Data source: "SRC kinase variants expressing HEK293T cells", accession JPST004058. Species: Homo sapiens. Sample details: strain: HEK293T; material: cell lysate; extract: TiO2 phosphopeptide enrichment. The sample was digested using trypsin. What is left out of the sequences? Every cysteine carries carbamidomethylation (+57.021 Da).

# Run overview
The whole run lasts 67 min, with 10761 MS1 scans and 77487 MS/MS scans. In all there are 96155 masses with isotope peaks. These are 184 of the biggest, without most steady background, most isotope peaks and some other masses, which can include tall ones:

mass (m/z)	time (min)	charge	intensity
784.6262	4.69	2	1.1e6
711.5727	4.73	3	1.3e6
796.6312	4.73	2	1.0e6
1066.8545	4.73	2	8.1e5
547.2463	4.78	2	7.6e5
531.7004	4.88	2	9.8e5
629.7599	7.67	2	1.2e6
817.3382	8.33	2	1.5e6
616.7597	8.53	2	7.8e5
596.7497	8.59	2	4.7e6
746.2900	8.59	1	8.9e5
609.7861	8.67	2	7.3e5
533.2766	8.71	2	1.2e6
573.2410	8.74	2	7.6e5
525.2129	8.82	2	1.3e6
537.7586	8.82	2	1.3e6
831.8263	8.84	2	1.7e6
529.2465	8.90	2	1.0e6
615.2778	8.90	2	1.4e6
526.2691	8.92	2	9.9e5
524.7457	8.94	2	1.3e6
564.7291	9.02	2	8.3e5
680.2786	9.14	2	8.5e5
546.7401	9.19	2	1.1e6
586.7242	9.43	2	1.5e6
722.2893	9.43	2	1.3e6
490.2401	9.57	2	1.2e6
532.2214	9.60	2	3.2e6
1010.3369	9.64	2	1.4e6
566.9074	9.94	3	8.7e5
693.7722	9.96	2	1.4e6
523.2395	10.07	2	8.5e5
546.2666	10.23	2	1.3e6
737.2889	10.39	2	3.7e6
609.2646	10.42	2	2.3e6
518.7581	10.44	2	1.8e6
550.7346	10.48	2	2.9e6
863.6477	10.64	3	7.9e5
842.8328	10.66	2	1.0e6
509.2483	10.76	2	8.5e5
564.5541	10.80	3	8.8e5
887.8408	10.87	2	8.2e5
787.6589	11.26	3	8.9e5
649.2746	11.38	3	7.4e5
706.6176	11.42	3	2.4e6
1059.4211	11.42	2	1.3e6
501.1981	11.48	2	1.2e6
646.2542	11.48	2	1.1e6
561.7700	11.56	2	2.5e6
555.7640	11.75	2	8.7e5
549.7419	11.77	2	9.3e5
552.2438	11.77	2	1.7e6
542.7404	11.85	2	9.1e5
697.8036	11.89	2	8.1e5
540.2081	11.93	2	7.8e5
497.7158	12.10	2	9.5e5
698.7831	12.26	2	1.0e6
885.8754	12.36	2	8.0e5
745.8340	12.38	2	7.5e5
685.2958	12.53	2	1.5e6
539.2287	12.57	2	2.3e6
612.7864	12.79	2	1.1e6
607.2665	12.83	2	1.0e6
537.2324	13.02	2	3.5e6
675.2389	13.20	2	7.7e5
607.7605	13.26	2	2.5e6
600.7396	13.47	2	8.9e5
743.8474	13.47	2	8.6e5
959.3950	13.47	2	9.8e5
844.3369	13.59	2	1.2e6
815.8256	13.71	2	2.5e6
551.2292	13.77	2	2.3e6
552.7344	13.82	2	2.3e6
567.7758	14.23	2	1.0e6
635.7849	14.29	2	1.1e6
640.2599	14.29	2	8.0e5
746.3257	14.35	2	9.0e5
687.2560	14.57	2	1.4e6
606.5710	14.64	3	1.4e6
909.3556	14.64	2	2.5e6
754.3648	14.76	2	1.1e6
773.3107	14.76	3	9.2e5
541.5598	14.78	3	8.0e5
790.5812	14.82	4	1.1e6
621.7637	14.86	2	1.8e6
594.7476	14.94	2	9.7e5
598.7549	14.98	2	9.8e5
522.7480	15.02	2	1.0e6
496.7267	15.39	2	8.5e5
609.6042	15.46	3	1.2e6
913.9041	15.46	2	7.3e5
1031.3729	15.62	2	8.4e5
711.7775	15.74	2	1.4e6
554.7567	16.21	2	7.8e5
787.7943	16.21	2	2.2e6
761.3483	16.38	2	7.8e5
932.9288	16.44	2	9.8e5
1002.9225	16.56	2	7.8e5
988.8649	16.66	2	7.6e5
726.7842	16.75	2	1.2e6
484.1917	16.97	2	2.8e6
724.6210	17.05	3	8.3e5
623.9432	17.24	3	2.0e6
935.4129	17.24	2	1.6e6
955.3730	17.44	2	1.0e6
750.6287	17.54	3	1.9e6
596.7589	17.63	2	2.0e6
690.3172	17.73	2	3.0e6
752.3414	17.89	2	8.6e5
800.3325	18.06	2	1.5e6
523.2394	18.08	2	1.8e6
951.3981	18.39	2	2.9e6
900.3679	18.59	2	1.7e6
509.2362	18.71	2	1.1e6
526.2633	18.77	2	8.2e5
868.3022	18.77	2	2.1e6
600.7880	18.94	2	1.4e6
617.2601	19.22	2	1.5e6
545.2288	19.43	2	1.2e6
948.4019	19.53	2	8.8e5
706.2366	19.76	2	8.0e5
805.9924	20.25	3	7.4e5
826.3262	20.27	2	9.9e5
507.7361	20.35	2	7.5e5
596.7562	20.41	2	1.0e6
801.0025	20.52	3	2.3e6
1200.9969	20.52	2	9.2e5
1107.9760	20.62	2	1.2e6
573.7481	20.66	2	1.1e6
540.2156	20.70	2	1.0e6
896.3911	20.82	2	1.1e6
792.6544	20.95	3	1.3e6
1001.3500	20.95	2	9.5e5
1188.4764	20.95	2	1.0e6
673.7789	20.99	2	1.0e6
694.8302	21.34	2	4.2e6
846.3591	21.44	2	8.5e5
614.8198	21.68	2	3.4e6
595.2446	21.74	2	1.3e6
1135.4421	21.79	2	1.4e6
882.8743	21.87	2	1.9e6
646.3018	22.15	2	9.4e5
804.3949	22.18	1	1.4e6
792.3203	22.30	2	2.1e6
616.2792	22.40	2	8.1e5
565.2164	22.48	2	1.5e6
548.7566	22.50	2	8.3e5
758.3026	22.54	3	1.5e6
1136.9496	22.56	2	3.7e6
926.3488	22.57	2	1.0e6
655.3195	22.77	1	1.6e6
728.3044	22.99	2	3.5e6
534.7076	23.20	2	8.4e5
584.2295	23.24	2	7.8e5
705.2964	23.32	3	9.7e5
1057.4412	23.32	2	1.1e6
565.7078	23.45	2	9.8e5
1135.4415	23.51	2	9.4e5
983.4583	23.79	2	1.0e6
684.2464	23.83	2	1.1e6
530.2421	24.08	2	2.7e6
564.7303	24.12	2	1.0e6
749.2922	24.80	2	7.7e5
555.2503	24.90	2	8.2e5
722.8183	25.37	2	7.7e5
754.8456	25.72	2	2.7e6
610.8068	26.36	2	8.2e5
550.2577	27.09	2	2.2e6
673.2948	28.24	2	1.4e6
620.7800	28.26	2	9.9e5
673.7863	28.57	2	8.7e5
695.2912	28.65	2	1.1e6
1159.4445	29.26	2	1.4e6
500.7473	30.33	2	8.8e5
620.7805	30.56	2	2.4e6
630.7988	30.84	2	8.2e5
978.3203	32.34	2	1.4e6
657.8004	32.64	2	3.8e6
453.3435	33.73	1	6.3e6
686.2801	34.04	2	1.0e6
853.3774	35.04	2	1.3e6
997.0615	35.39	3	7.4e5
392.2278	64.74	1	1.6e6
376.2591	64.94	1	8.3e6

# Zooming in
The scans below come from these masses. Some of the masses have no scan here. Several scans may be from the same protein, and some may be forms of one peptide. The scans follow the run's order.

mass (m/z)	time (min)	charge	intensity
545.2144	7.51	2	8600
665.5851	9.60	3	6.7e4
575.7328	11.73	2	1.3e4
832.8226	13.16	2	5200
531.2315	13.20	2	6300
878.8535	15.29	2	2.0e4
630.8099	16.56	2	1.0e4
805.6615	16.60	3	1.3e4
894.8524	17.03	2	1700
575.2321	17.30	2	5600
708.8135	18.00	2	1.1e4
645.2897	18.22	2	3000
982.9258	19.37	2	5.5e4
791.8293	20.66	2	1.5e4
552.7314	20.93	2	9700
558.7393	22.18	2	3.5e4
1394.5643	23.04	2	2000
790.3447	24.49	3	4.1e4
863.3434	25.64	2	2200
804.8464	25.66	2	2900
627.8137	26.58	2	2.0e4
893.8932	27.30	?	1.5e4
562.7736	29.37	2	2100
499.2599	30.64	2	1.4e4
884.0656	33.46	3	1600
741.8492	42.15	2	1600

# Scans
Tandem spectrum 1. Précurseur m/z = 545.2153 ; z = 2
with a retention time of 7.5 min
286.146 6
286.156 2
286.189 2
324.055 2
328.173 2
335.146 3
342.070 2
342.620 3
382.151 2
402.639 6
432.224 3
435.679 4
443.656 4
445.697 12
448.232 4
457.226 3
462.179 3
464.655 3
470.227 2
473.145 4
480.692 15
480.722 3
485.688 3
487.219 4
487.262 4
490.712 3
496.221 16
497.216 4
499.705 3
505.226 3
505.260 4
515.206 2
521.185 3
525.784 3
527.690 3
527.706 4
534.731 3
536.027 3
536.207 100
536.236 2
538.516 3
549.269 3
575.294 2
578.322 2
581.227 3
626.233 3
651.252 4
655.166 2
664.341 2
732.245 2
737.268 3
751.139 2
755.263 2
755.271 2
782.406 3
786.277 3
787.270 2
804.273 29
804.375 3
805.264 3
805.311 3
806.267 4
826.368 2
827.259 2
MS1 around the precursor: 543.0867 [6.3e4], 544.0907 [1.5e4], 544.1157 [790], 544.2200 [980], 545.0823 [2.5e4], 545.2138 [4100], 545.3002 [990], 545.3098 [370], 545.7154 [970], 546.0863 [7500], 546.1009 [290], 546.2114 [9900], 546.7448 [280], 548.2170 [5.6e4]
Candidate sequences:
- ERPY[Phospho]ECR (confidence 85%)
- other (confidence 15%)
Marked peaks: {"286.156": "b2", "335.146": "y2", "402.639": "y5^2", "480.692": "y6^2", "496.221": "precursor-H3PO4^2", "536.207": "precursor-H2O^2", "626.233": "b4", "737.268": "b5-H2O", "755.271": "b5", "786.277": "y5-H2O", "804.273": "y5"}

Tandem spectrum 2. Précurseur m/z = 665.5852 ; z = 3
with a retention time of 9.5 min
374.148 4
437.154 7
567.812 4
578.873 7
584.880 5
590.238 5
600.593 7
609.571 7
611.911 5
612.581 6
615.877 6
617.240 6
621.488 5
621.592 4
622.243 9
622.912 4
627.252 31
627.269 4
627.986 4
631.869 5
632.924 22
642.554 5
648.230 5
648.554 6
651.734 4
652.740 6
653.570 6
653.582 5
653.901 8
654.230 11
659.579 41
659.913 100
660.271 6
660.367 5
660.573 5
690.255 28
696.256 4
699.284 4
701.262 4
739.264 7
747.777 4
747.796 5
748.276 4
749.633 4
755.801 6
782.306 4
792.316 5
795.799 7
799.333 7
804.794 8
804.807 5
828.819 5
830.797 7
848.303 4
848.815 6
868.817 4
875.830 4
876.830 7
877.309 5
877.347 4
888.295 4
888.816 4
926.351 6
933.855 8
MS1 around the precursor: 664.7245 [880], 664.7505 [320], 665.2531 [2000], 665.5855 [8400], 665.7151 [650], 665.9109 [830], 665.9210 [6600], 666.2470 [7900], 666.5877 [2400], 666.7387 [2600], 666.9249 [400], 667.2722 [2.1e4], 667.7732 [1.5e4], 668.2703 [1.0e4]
Candidate sequences:
- QNGSNDSDRY[Phospho]SDNEEGK (confidence 60%)
- QNGSNDSDRYS[Phospho]DNEEGK (confidence 20%)
- QNGSNDS[Phospho]DRYSDNEEGK (confidence 10%)
Marked peaks (first sequence): {"632.924": "precursor-H3PO4^3", "652.740": "b11^2", "659.579": "precursor-H2O^3", "659.913": "precursor-NH3^3", "690.255": "y11^2", "739.264": "y12-NH3^2", "747.777": "y12^2", "748.276": "y12^2+i", "795.799": "y13-H2O^2", "804.794": "y13^2", "848.303": "y14^2", "876.830": "y15^2", "933.855": "y16^2"}

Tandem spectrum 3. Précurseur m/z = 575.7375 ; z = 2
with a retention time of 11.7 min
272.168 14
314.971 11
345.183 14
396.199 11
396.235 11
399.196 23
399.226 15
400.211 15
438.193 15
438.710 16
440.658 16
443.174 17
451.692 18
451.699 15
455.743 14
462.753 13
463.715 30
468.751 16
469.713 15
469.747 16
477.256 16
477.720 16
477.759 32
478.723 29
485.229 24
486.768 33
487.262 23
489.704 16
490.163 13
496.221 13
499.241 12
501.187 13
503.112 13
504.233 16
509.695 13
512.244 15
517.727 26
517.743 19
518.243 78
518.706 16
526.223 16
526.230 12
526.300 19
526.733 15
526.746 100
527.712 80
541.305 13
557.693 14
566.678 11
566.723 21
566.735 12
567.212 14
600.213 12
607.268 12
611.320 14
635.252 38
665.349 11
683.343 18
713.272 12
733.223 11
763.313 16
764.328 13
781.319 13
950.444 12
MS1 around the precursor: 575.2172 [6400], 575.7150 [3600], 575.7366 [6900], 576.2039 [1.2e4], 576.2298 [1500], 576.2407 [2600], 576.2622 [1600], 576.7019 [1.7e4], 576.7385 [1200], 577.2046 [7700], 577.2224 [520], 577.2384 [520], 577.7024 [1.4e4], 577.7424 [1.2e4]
Candidate sequences:
- RSTS[Phospho]LSS[Phospho]PR (confidence 30%)
- RS[Phospho]TSLSS[Phospho]PR (confidence 25%)
- RSTSLS[Phospho]S[Phospho]PR (confidence 15%)
- RST[Phospho]SLSS[Phospho]PR (confidence 5%)
- other (confidence 25%)
Marked peaks (first sequence): {"272.168": "y2", "345.183": "b3", "526.746": "precursor-H3PO4^2", "541.305": "y5-H3PO4", "566.735": "precursor-H2O^2", "567.212": "precursor-NH3^2", "607.268": "b5-H2O", "781.319": "b7-H3PO4"}

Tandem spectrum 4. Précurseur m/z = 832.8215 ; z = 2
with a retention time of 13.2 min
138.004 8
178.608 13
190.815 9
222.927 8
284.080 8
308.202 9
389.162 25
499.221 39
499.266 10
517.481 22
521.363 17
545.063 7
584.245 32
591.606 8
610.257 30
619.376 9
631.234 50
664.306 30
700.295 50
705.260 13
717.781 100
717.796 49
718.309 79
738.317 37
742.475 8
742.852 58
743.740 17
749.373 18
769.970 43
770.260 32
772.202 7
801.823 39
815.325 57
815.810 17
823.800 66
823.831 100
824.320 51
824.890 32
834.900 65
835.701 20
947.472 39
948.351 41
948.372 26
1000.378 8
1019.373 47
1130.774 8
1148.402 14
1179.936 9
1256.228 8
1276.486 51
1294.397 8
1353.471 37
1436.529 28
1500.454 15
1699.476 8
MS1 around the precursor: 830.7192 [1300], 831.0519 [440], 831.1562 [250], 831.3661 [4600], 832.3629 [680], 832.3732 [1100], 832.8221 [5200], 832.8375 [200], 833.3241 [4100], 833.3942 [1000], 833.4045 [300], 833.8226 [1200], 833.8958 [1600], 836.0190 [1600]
Candidate sequences:
- TEGTQEADQY[Phospho]ADEK (confidence 90%)
Marked peaks: {"389.162": "b4", "499.221": "b5-H2O", "700.295": "b7-NH3", "705.260": "y5", "717.781": "y12^2", "815.325": "b8-NH3", "823.800": "precursor-H2O^2", "824.320": "precursor-NH3^2", "948.351": "y7", "1019.373": "y8", "1148.402": "y9", "1276.486": "y10"}

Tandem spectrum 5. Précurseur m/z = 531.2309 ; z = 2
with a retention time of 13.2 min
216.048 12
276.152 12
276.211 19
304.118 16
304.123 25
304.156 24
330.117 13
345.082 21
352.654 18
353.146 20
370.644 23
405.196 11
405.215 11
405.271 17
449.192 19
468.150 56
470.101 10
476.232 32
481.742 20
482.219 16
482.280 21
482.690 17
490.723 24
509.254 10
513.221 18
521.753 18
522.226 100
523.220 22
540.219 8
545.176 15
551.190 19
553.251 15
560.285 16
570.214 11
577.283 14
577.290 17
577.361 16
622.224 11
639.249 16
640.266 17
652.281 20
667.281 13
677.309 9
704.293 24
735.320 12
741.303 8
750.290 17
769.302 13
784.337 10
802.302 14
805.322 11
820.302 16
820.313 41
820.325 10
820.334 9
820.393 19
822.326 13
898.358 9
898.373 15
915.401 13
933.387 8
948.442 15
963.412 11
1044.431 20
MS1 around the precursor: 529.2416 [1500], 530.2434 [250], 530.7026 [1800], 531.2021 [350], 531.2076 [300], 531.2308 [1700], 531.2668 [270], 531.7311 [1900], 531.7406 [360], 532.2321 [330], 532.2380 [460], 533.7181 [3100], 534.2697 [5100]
Candidate sequences:
- QIY[Phospho]TAEEK (confidence 99%)
Marked peaks: {"276.152": "y2", "405.196": "y3", "468.150": "b3-NH3", "476.232": "y4", "522.226": "precursor-H2O^2", "577.283": "y5", "639.249": "b5-H2O", "802.302": "y6-H2O", "820.313": "y6", "915.401": "y7-H2O", "933.387": "y7"}

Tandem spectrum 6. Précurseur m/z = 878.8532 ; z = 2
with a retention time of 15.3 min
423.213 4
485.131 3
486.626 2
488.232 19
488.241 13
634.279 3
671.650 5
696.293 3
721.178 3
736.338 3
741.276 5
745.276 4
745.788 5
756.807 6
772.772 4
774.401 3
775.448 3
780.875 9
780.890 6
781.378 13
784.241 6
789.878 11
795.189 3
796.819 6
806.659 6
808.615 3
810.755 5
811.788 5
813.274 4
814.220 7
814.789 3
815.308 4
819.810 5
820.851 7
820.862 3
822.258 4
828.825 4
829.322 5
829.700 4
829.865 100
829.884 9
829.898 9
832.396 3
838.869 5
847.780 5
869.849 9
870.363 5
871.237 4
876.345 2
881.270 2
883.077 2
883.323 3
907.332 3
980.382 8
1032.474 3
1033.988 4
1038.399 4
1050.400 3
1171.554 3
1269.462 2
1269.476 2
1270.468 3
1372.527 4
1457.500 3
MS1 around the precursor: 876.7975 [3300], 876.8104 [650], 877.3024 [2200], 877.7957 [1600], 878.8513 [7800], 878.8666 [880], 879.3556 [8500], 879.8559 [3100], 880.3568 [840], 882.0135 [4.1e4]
Candidate sequences:
- RVS[Phospho]RS[Phospho]SFSSDPDEK (confidence 15%)
- RVSRS[Phospho]SFSS[Phospho]DPDEK (confidence 10%)
- RVS[Phospho]RSSFSS[Phospho]DPDEK (confidence 10%)
- RVSRSSFS[Phospho]S[Phospho]DPDEK (confidence 10%)
- other (confidence 55%)
Marked peaks (first sequence): {"488.232": "y4", "741.276": "b12^2", "756.807": "b13-H3PO4^2", "815.308": "b6-H2O", "829.865": "precursor-H3PO4^2", "869.849": "precursor-H2O^2", "980.382": "b7", "1050.400": "b8-NH3", "1269.462": "b10", "1270.468": "b10+i"}

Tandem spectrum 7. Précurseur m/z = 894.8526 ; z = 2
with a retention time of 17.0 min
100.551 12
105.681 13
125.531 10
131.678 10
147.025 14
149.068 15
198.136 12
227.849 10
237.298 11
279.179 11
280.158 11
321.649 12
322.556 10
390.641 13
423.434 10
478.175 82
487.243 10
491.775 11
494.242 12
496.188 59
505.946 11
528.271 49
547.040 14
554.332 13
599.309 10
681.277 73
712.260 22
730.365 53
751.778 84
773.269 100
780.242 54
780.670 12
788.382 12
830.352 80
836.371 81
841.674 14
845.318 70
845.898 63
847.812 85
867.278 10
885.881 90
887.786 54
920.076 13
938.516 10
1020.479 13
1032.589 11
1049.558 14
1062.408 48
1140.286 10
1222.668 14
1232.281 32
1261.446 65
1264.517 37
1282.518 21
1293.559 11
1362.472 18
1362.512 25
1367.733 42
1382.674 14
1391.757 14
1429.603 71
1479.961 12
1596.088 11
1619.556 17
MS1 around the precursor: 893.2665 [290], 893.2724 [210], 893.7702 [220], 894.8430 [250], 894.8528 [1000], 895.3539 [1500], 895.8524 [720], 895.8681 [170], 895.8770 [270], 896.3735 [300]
Candidate sequences:
- IPSETTTCNCES[Phospho]PGR (confidence 85%)
- other (confidence 15%)
Marked peaks: {"478.175": "y4-H2O", "496.188": "y4", "528.271": "b5", "730.365": "b7", "1062.408": "y9-H3PO4", "1261.446": "y10", "1264.517": "y11-H3PO4", "1362.472": "y11", "1362.512": "b12-H3PO4"}

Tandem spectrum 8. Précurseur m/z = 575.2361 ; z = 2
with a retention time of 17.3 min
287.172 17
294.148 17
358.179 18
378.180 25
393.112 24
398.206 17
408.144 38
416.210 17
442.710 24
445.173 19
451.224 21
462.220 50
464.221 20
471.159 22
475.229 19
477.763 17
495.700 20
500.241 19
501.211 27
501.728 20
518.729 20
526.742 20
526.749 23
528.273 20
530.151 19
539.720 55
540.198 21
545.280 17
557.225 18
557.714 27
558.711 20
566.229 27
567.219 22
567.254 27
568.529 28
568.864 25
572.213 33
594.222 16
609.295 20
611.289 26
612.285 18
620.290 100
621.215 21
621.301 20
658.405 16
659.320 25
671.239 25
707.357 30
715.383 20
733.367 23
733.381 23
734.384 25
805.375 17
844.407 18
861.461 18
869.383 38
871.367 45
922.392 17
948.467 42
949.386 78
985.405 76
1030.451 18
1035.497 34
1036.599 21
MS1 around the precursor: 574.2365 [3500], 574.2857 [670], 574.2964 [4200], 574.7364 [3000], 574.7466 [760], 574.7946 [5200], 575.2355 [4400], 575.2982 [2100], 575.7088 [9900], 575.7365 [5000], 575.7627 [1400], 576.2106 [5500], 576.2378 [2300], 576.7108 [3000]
Candidate sequences:
- AEY[Phospho]NLTACK (confidence 85%)
- AEYNLT[Phospho]ACK (confidence 5%)
Marked peaks (first sequence): {"378.180": "y3", "539.720": "y8^2", "566.229": "precursor-H2O^2", "671.239": "b5", "949.386": "y7"}

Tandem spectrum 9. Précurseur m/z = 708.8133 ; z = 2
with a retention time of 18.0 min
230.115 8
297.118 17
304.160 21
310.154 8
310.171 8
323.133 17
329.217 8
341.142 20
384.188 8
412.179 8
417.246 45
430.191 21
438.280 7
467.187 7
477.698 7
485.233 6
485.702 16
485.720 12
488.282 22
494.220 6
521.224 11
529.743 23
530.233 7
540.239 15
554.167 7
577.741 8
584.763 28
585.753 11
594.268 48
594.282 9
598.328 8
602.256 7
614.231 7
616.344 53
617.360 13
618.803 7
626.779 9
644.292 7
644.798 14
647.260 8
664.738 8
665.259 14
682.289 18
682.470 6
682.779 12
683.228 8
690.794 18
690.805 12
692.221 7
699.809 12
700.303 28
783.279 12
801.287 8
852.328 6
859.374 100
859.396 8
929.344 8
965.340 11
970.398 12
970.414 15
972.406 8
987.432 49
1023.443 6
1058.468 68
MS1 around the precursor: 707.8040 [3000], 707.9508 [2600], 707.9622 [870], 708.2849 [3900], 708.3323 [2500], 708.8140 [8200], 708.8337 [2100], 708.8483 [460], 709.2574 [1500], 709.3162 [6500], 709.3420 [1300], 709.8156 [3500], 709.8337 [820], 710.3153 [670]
Candidate sequences:
- ETQAQY[Phospho]QALER (confidence 99%)
Marked peaks: {"230.115": "internal TQ", "304.160": "y2", "417.246": "y3", "430.191": "b4", "485.702": "y7-NH3^2", "488.282": "y4", "494.220": "y7^2", "521.224": "y8-NH3^2", "529.743": "y8^2", "540.239": "b5-H2O", "584.763": "y9-H2O^2", "598.328": "y5-H2O", "616.344": "y5", "644.292": "y10^2", "699.809": "precursor-H2O^2", "700.303": "precursor-NH3^2", "783.279": "b6-H2O", "801.287": "b6", "859.374": "y6", "929.344": "b7", "970.398": "y7-NH3", "987.432": "y7", "1058.468": "y8"}

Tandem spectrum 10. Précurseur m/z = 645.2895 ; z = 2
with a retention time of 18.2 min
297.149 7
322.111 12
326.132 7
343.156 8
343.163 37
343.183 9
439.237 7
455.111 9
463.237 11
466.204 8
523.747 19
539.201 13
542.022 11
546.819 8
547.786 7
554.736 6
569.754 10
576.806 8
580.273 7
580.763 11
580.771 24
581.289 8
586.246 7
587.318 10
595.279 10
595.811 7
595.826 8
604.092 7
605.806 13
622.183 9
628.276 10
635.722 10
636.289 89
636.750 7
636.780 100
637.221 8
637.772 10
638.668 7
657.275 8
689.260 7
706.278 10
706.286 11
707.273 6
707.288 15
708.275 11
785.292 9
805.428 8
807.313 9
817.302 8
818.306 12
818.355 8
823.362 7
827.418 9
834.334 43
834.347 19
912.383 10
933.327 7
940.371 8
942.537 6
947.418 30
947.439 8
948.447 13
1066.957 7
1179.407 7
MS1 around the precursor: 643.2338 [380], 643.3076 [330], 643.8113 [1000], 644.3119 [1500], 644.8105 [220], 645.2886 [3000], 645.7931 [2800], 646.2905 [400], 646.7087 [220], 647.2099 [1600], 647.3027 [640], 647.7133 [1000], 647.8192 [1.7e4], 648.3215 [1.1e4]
Candidate sequences:
- ENVLQY[Phospho]CRK (confidence 99%)
Marked peaks: {"326.132": "b3-NH3", "343.163": "b3", "463.237": "y3", "523.747": "y7^2", "580.771": "y8^2", "636.289": "precursor-H2O^2", "636.780": "precursor-NH3^2", "689.260": "y4-NH3", "706.278": "y4", "817.302": "y5-NH3", "834.334": "y5", "947.418": "y6"}

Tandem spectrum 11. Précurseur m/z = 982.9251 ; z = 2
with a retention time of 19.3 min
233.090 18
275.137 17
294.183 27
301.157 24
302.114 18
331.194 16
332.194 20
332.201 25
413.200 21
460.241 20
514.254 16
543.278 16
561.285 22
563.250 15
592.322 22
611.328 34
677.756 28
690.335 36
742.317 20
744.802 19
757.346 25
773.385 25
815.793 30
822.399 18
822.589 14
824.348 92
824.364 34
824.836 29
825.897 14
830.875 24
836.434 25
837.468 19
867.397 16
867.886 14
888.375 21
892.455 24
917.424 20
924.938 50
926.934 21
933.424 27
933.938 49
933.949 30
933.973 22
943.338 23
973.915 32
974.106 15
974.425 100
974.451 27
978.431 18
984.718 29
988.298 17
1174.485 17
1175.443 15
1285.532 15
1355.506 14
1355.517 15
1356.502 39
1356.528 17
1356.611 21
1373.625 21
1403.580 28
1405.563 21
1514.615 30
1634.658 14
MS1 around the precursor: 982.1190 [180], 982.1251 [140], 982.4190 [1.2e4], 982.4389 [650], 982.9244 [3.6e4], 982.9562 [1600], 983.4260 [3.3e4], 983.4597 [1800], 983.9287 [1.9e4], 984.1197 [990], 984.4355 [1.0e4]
Candidate sequences:
- MTSLETKTS[Phospho]DTETEPSK (confidence 55%)
- MTSLETKT[Phospho]SDTETEPSK (confidence 15%)
- MTSLET[Phospho]KTSDTETEPSK (confidence 10%)
- other (confidence 20%)
Marked peaks (first sequence): {"302.114": "b3-H2O", "331.194": "y3", "460.241": "y4", "543.278": "y5-H2O", "561.285": "y5", "690.335": "y6", "744.802": "b13-NH3^2", "773.385": "b7-H2O", "892.455": "b8", "933.938": "precursor-H3PO4^2", "973.915": "precursor-H2O^2", "974.425": "precursor-NH3^2", "1174.485": "b10", "1285.532": "y11-NH3", "1403.580": "y12", "1514.615": "y13-H2O", "1634.658": "b14"}

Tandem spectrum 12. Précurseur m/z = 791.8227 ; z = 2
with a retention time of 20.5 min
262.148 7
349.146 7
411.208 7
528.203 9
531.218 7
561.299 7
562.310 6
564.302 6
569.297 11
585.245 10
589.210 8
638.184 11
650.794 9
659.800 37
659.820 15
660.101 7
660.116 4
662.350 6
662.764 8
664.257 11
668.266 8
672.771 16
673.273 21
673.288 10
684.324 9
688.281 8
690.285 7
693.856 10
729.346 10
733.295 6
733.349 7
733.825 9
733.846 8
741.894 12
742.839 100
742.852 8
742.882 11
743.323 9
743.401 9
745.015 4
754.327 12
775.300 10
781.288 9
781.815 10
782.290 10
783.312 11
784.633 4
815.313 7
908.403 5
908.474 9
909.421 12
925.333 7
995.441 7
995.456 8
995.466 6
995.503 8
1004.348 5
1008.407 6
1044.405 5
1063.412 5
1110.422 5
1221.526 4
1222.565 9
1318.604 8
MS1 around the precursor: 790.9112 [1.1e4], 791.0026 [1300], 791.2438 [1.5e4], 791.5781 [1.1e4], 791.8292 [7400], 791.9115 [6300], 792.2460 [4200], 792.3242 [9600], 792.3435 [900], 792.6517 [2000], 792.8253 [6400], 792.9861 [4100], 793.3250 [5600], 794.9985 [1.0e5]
Candidate sequences:
- S[Phospho]PPPESMDTPTSTR (confidence 90%)
Marked peaks: {"561.299": "y5", "650.794": "y12-H2O^2", "659.800": "y12^2", "662.350": "y6", "742.839": "precursor-H3PO4^2", "783.312": "precursor-NH3^2", "908.403": "y8", "995.441": "y9", "1004.348": "b9-H2O", "1221.526": "y11", "1318.604": "y12"}

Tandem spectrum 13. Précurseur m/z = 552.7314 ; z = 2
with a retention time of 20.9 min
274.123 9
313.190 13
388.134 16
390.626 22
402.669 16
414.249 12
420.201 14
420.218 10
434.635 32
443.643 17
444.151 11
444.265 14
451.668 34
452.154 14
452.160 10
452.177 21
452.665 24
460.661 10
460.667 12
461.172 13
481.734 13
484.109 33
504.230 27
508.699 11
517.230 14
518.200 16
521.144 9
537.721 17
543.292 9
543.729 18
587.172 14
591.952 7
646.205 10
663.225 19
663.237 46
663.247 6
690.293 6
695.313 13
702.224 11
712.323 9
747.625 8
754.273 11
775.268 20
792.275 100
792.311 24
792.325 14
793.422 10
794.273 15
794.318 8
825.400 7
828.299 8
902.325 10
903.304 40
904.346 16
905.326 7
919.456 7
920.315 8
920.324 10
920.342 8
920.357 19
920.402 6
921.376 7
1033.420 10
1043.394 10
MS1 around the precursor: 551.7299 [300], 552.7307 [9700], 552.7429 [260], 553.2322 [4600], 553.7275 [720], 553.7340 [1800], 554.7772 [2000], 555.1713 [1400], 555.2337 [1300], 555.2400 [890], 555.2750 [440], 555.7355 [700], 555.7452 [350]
Candidate sequences:
- ALQEY[Phospho]MNR (confidence 99%)
Marked peaks: {"313.190": "b3", "388.134": "y5-NH3^2", "420.201": "y3", "451.668": "y6-H2O^2", "452.154": "y6-NH3^2", "460.667": "y6^2", "461.172": "y6^2+i", "508.699": "y7-NH3^2", "543.729": "precursor-H2O^2", "646.205": "y4-NH3", "663.237": "y4", "792.275": "y5", "902.325": "y6-H2O", "903.304": "y6-NH3", "920.342": "y6", "1033.420": "y7"}

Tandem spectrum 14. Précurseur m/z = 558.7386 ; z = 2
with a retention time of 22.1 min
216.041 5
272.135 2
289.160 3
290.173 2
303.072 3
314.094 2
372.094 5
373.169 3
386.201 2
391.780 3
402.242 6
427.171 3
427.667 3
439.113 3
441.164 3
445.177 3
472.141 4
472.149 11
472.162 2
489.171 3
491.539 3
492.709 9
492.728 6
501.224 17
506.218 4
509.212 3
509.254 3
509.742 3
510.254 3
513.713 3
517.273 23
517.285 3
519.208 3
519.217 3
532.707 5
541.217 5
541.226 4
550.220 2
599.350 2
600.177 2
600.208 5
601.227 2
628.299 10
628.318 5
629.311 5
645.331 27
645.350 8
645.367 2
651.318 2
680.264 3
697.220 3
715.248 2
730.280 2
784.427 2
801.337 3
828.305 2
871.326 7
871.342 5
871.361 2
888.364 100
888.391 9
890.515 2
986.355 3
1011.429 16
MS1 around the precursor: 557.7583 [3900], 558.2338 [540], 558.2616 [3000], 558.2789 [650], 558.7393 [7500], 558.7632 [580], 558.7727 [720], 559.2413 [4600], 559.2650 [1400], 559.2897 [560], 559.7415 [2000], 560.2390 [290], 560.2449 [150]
Candidate sequences:
- DIY[Phospho]QDLNR (confidence 99%)
Marked peaks: {"216.041": "Y(ph) immonium", "272.135": "y2-NH3", "289.160": "y2", "372.094": "internal Y[Phospho]Q", "402.242": "y3", "472.149": "b3", "492.709": "y7-NH3^2", "501.224": "y7^2", "509.742": "precursor-H3PO4^2", "517.273": "y4", "550.220": "precursor-NH3^2", "600.208": "b4", "628.299": "y5-NH3", "645.331": "y5", "697.220": "b5-H2O", "828.305": "b6", "871.342": "y6-NH3", "888.364": "y6"}

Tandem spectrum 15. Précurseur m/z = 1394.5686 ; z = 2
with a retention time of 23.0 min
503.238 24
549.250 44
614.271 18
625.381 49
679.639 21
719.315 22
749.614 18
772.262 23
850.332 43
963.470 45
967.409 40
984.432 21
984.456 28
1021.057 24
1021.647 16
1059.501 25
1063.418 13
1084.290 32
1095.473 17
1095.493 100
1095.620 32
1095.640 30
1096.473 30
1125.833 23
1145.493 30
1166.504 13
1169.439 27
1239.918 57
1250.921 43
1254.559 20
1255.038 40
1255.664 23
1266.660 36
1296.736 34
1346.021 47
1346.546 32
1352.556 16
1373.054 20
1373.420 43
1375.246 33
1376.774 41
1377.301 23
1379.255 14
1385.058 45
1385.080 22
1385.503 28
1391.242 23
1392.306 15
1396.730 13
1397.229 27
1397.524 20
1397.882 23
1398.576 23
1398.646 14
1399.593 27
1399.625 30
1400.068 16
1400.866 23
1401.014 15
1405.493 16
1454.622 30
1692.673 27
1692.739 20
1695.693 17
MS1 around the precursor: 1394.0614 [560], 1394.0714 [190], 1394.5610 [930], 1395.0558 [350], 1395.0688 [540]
Candidate sequences:
- SSSSVTTSETQPCTPSSSDY[Phospho]SDLQR picked at isotope +1 (confidence 20%)
- SSSSVTTSETQPCT[Phospho]PSSSDYSDLQR picked at isotope +1 (confidence 10%)
- SSSSVTTSETQPCTPSSSDYS[Phospho]DLQR picked at isotope +1 (confidence 10%)
- other (confidence 60%)
Marked peaks (first sequence): {"549.250": "b6", "719.315": "b8-H2O", "967.409": "b10", "1063.418": "y8", "1095.473": "b11", "1352.556": "b13", "1385.058": "precursor-H2O^2", "1692.673": "y14"}

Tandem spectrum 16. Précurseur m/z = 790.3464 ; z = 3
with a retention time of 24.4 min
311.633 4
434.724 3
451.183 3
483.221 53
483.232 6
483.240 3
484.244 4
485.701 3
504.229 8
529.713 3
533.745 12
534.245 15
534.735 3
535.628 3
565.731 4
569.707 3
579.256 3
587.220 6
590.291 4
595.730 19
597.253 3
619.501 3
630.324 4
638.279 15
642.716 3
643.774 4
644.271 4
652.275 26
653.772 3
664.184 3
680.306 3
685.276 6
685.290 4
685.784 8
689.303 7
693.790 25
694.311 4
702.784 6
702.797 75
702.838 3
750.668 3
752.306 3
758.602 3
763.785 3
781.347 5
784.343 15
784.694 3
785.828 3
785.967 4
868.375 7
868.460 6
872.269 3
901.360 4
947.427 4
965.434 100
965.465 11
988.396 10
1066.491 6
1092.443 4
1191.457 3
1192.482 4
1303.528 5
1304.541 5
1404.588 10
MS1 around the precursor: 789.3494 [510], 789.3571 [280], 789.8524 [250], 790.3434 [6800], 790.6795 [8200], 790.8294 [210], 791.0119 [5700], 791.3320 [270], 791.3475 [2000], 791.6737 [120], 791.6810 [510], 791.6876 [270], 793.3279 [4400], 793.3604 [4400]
Candidate sequences: no peptide assigned

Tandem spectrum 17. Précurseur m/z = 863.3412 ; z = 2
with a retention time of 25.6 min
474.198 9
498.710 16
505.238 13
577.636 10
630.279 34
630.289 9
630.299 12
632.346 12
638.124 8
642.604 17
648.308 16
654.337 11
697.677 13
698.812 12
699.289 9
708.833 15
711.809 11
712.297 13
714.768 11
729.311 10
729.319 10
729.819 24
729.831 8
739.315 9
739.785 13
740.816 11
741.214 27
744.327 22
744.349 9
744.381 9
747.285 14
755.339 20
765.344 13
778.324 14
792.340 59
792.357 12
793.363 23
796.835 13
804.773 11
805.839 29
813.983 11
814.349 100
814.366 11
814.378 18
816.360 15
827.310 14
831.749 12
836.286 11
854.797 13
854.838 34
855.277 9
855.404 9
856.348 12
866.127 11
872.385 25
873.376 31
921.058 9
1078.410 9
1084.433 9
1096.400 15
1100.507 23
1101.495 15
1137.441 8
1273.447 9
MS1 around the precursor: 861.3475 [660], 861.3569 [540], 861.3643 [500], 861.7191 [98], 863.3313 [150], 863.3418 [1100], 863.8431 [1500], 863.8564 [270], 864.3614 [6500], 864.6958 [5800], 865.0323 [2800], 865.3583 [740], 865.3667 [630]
Candidate sequences:
- TS[Phospho]PEMDIQNPDDGAR (confidence 80%)
- T[Phospho]SPEMDIQNPDDGAR (confidence 10%)
Marked peaks (first sequence): {"630.289": "y6", "729.319": "y13^2", "741.214": "b6", "744.327": "y7", "814.349": "precursor-H3PO4^2", "836.286": "b7-H2O", "854.838": "precursor-NH3^2", "872.385": "y8", "1096.400": "b9", "1100.507": "y10"}

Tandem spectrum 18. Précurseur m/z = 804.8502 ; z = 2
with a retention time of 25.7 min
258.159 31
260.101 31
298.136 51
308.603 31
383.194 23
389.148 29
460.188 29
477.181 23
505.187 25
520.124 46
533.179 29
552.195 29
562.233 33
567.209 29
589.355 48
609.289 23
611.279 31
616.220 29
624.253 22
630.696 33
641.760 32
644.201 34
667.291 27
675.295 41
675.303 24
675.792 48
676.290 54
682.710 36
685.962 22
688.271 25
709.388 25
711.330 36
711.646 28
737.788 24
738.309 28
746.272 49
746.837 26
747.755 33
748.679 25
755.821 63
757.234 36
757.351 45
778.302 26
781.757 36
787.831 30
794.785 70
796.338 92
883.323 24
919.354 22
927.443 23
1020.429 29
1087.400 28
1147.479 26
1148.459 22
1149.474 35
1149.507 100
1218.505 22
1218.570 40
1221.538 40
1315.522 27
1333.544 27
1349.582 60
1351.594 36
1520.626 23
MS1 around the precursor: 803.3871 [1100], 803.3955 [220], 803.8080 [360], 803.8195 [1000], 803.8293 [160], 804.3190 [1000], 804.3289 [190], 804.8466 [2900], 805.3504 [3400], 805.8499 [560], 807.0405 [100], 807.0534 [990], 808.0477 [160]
Candidate sequences:
- VCEATY[Phospho]DTTLVEK (confidence 90%)
Marked peaks: {"389.148": "b3", "460.188": "b4", "589.355": "y5", "675.295": "y11^2", "675.792": "y11^2+i", "676.290": "y11^2+2i", "796.338": "precursor-NH3^2", "1149.507": "y9", "1315.522": "b11-H2O", "1333.544": "b11", "1349.582": "y11"}

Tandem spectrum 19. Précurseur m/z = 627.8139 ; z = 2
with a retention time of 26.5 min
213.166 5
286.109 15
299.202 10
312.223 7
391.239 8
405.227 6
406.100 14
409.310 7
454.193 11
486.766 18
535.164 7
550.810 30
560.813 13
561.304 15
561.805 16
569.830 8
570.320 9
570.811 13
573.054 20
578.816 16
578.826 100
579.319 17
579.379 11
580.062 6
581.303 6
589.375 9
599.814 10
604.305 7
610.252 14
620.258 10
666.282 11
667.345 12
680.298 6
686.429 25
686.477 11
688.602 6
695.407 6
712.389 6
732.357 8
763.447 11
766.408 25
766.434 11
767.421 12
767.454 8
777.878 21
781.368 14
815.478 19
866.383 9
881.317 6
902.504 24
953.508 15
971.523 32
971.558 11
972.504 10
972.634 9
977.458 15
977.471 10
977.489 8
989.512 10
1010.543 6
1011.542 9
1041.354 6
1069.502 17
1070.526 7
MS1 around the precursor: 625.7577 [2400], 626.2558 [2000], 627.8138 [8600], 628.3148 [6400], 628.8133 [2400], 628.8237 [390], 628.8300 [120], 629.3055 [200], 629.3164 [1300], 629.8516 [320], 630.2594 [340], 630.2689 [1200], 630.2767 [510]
Candidate sequences:
- GKS[Phospho]SEPVVIMK (confidence 90%)
- GKSS[Phospho]EPVVIMK (confidence 10%)
Marked peaks (first sequence): {"391.239": "y3", "578.826": "precursor-H3PO4^2", "589.375": "y5", "667.345": "b7-H3PO4", "686.429": "y6", "766.408": "b8-H3PO4", "815.478": "y7", "902.504": "y8", "971.523": "y9-H3PO4", "977.471": "b9", "1010.543": "b10-H3PO4", "1069.502": "y9"}

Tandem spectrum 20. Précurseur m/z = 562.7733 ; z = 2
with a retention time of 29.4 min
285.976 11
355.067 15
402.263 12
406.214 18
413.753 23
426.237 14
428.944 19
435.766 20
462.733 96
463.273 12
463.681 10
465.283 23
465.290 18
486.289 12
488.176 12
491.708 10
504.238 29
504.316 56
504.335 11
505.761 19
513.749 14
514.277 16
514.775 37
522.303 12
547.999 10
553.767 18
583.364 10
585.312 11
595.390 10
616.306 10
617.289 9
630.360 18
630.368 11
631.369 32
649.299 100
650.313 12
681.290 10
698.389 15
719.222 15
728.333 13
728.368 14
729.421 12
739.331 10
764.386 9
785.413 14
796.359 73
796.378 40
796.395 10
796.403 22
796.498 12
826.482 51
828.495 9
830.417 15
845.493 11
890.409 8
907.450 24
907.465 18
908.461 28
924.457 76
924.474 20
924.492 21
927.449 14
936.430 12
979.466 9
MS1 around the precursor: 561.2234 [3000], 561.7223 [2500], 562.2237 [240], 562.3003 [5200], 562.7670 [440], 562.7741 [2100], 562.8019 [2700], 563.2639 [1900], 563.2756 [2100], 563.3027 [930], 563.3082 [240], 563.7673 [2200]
Candidate sequences:
- GGTLFGGEVCK (confidence 55%)
- other (confidence 45%)
Marked peaks: {"406.214": "y3", "505.761": "y9^2", "553.767": "precursor-H2O^2", "649.299": "y6", "796.359": "y7"}

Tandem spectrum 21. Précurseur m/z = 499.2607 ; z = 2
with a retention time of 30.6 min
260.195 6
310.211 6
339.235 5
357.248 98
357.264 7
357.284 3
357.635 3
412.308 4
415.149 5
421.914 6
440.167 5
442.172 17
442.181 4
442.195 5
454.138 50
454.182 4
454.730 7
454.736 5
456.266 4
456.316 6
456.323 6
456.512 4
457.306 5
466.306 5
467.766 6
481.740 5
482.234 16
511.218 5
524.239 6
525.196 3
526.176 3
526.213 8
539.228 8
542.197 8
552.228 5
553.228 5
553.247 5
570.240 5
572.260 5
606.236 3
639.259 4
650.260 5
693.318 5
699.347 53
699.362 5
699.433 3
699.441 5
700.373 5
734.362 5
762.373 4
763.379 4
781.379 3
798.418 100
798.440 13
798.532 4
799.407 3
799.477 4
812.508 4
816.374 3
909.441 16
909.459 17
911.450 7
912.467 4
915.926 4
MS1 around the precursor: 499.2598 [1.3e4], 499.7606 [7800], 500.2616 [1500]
Candidate sequences:
- AQVY[Phospho]VPLK (confidence 99%)
Marked peaks: {"260.195": "y2", "310.211": "internal VPL", "339.235": "y3-H2O", "357.248": "y3", "442.172": "internal VY[Phospho]V", "456.316": "y4", "539.228": "internal VY[Phospho]VP", "542.197": "b4", "699.347": "y5", "781.379": "y6-NH3", "798.418": "y6", "909.441": "y7-NH3"}

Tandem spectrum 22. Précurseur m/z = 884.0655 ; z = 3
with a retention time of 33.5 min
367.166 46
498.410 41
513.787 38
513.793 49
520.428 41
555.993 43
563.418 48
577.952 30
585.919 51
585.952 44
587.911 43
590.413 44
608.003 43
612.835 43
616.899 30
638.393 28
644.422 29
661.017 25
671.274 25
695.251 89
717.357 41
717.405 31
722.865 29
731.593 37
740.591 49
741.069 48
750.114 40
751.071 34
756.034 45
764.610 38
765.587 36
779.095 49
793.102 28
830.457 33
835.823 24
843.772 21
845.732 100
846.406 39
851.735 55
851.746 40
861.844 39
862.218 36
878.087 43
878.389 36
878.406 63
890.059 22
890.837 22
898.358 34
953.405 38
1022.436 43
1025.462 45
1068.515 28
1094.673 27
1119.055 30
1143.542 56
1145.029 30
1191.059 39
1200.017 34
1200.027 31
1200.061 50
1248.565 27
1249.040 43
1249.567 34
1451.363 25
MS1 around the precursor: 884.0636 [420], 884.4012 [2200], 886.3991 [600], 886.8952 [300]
Candidate sequences:
- GPPDFSS[Phospho]DEEREPTPVLGSGAAAAGR (confidence 60%)
- GPPDFSSDEEREPT[Phospho]PVLGSGAAAAGR (confidence 15%)
- GPPDFS[Phospho]SDEEREPTPVLGSGAAAAGR (confidence 10%)
Marked peaks (first sequence): {"367.166": "b4", "513.787": "y12^2", "612.835": "y14^2", "717.357": "y9", "830.457": "y10", "878.389": "precursor-NH3^3", "1025.462": "y20^2", "1200.027": "y23^2", "1248.565": "y24^2"}

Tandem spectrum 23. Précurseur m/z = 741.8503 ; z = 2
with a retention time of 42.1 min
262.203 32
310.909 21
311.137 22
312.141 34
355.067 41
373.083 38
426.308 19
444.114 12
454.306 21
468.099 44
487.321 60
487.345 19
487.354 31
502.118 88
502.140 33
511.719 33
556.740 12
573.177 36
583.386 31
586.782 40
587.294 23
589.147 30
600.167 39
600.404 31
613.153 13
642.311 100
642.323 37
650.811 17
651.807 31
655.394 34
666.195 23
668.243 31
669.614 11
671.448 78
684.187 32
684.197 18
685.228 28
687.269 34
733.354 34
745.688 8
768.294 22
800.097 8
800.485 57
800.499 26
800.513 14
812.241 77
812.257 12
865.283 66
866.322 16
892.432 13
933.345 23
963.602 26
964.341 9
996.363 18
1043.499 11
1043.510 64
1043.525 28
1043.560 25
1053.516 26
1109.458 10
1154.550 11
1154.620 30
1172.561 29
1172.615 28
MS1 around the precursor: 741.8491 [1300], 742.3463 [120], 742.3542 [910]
Candidate sequences:
- [Gln->pyro-Glu]-QAQEY[Phospho]EALLNIK (confidence 99%)
Marked peaks: {"311.137": "b3", "444.114": "internal Y[Phospho]EA", "487.321": "y4", "502.118": "internal EY[Phospho]E", "583.386": "y5-NH3", "586.782": "y9^2", "600.404": "y5", "642.311": "y10-NH3^2", "650.811": "y10^2", "671.448": "y6", "800.485": "y7", "812.257": "b6", "865.283": "b7-H2O", "996.363": "b8", "1043.510": "y8", "1109.458": "b9", "1154.550": "y9-H2O", "1172.561": "y9"}

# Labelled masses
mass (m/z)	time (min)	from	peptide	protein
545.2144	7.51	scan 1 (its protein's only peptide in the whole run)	ERPY[Phospho]ECR	ZNF417 (or a close relative) (rests on one peptide)
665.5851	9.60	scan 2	QNGSNDSDRY[Phospho]SDNEEGK (site uncertain)	TMPO
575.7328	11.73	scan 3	RSTS[Phospho]LSS[Phospho]PR (only a guess)	TOPORS, if the peptide is right
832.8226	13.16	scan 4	TEGTQEADQY[Phospho]ADEK	AKAP12
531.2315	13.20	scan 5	QIY[Phospho]TAEEK	SMC5
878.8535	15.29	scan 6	RVS[Phospho]RS[Phospho]SFSSDPDEK (only a guess)	MKI67, if the peptide is right
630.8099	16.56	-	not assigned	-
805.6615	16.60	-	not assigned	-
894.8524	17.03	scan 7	IPSETTTCNCES[Phospho]PGR	KIAA1328
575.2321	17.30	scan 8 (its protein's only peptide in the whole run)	AEY[Phospho]NLTACK (site uncertain)	ZNF800 (rests on one peptide)
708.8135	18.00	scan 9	ETQAQY[Phospho]QALER	PPP1R9B
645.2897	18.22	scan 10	ENVLQY[Phospho]CRK	MKI67
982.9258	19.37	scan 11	MTSLETKTS[Phospho]DTETEPSK (site uncertain)	MKI67
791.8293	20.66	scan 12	S[Phospho]PPPESMDTPTSTR	MKI67
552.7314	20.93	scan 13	ALQEY[Phospho]MNR	CCDC61
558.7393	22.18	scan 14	DIY[Phospho]QDLNR	MSH2
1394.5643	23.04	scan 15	SSSSVTTSETQPCTPSSSDY[Phospho]SDLQR picked at isotope +1 (only a guess)	VASP, if the peptide is right
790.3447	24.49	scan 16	not assigned	-
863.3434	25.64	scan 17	TS[Phospho]PEMDIQNPDDGAR (site uncertain)	MKI67
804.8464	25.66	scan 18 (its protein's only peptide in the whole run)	VCEATY[Phospho]DTTLVEK	PTP4A1 (rests on one peptide)
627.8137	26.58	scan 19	GKS[Phospho]SEPVVIMK (site uncertain)	MKI67
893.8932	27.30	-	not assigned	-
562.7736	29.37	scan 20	GGTLFGGEVCK (uncertain)	TMPO, if the peptide is right
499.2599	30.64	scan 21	AQVY[Phospho]VPLK	NDC80
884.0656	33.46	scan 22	GPPDFSS[Phospho]DEEREPTPVLGSGAAAAGR (site uncertain)	TMPO
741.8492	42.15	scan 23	[Gln->pyro-Glu]-QAQEY[Phospho]EALLNIK	KRT18 (or a close relative)

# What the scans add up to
- Scans 2 and 22: 2 peptides of Lamina-associated polypeptide 2, isoform alpha (TMPO, P42166). These scans cover residues 61-86 and 174-190 of its 694 residues. Scan 20 may belong here too.
- Scans 10, 11, 12, 17 and 19: 5 peptides of Proliferation marker protein Ki-67 (MKI67, P46013). These scans cover residues 255-263, 851-867, 2105-2118, 3039-3049 and 3127-3141 of its 3256 residues. Scan 6 may belong here too.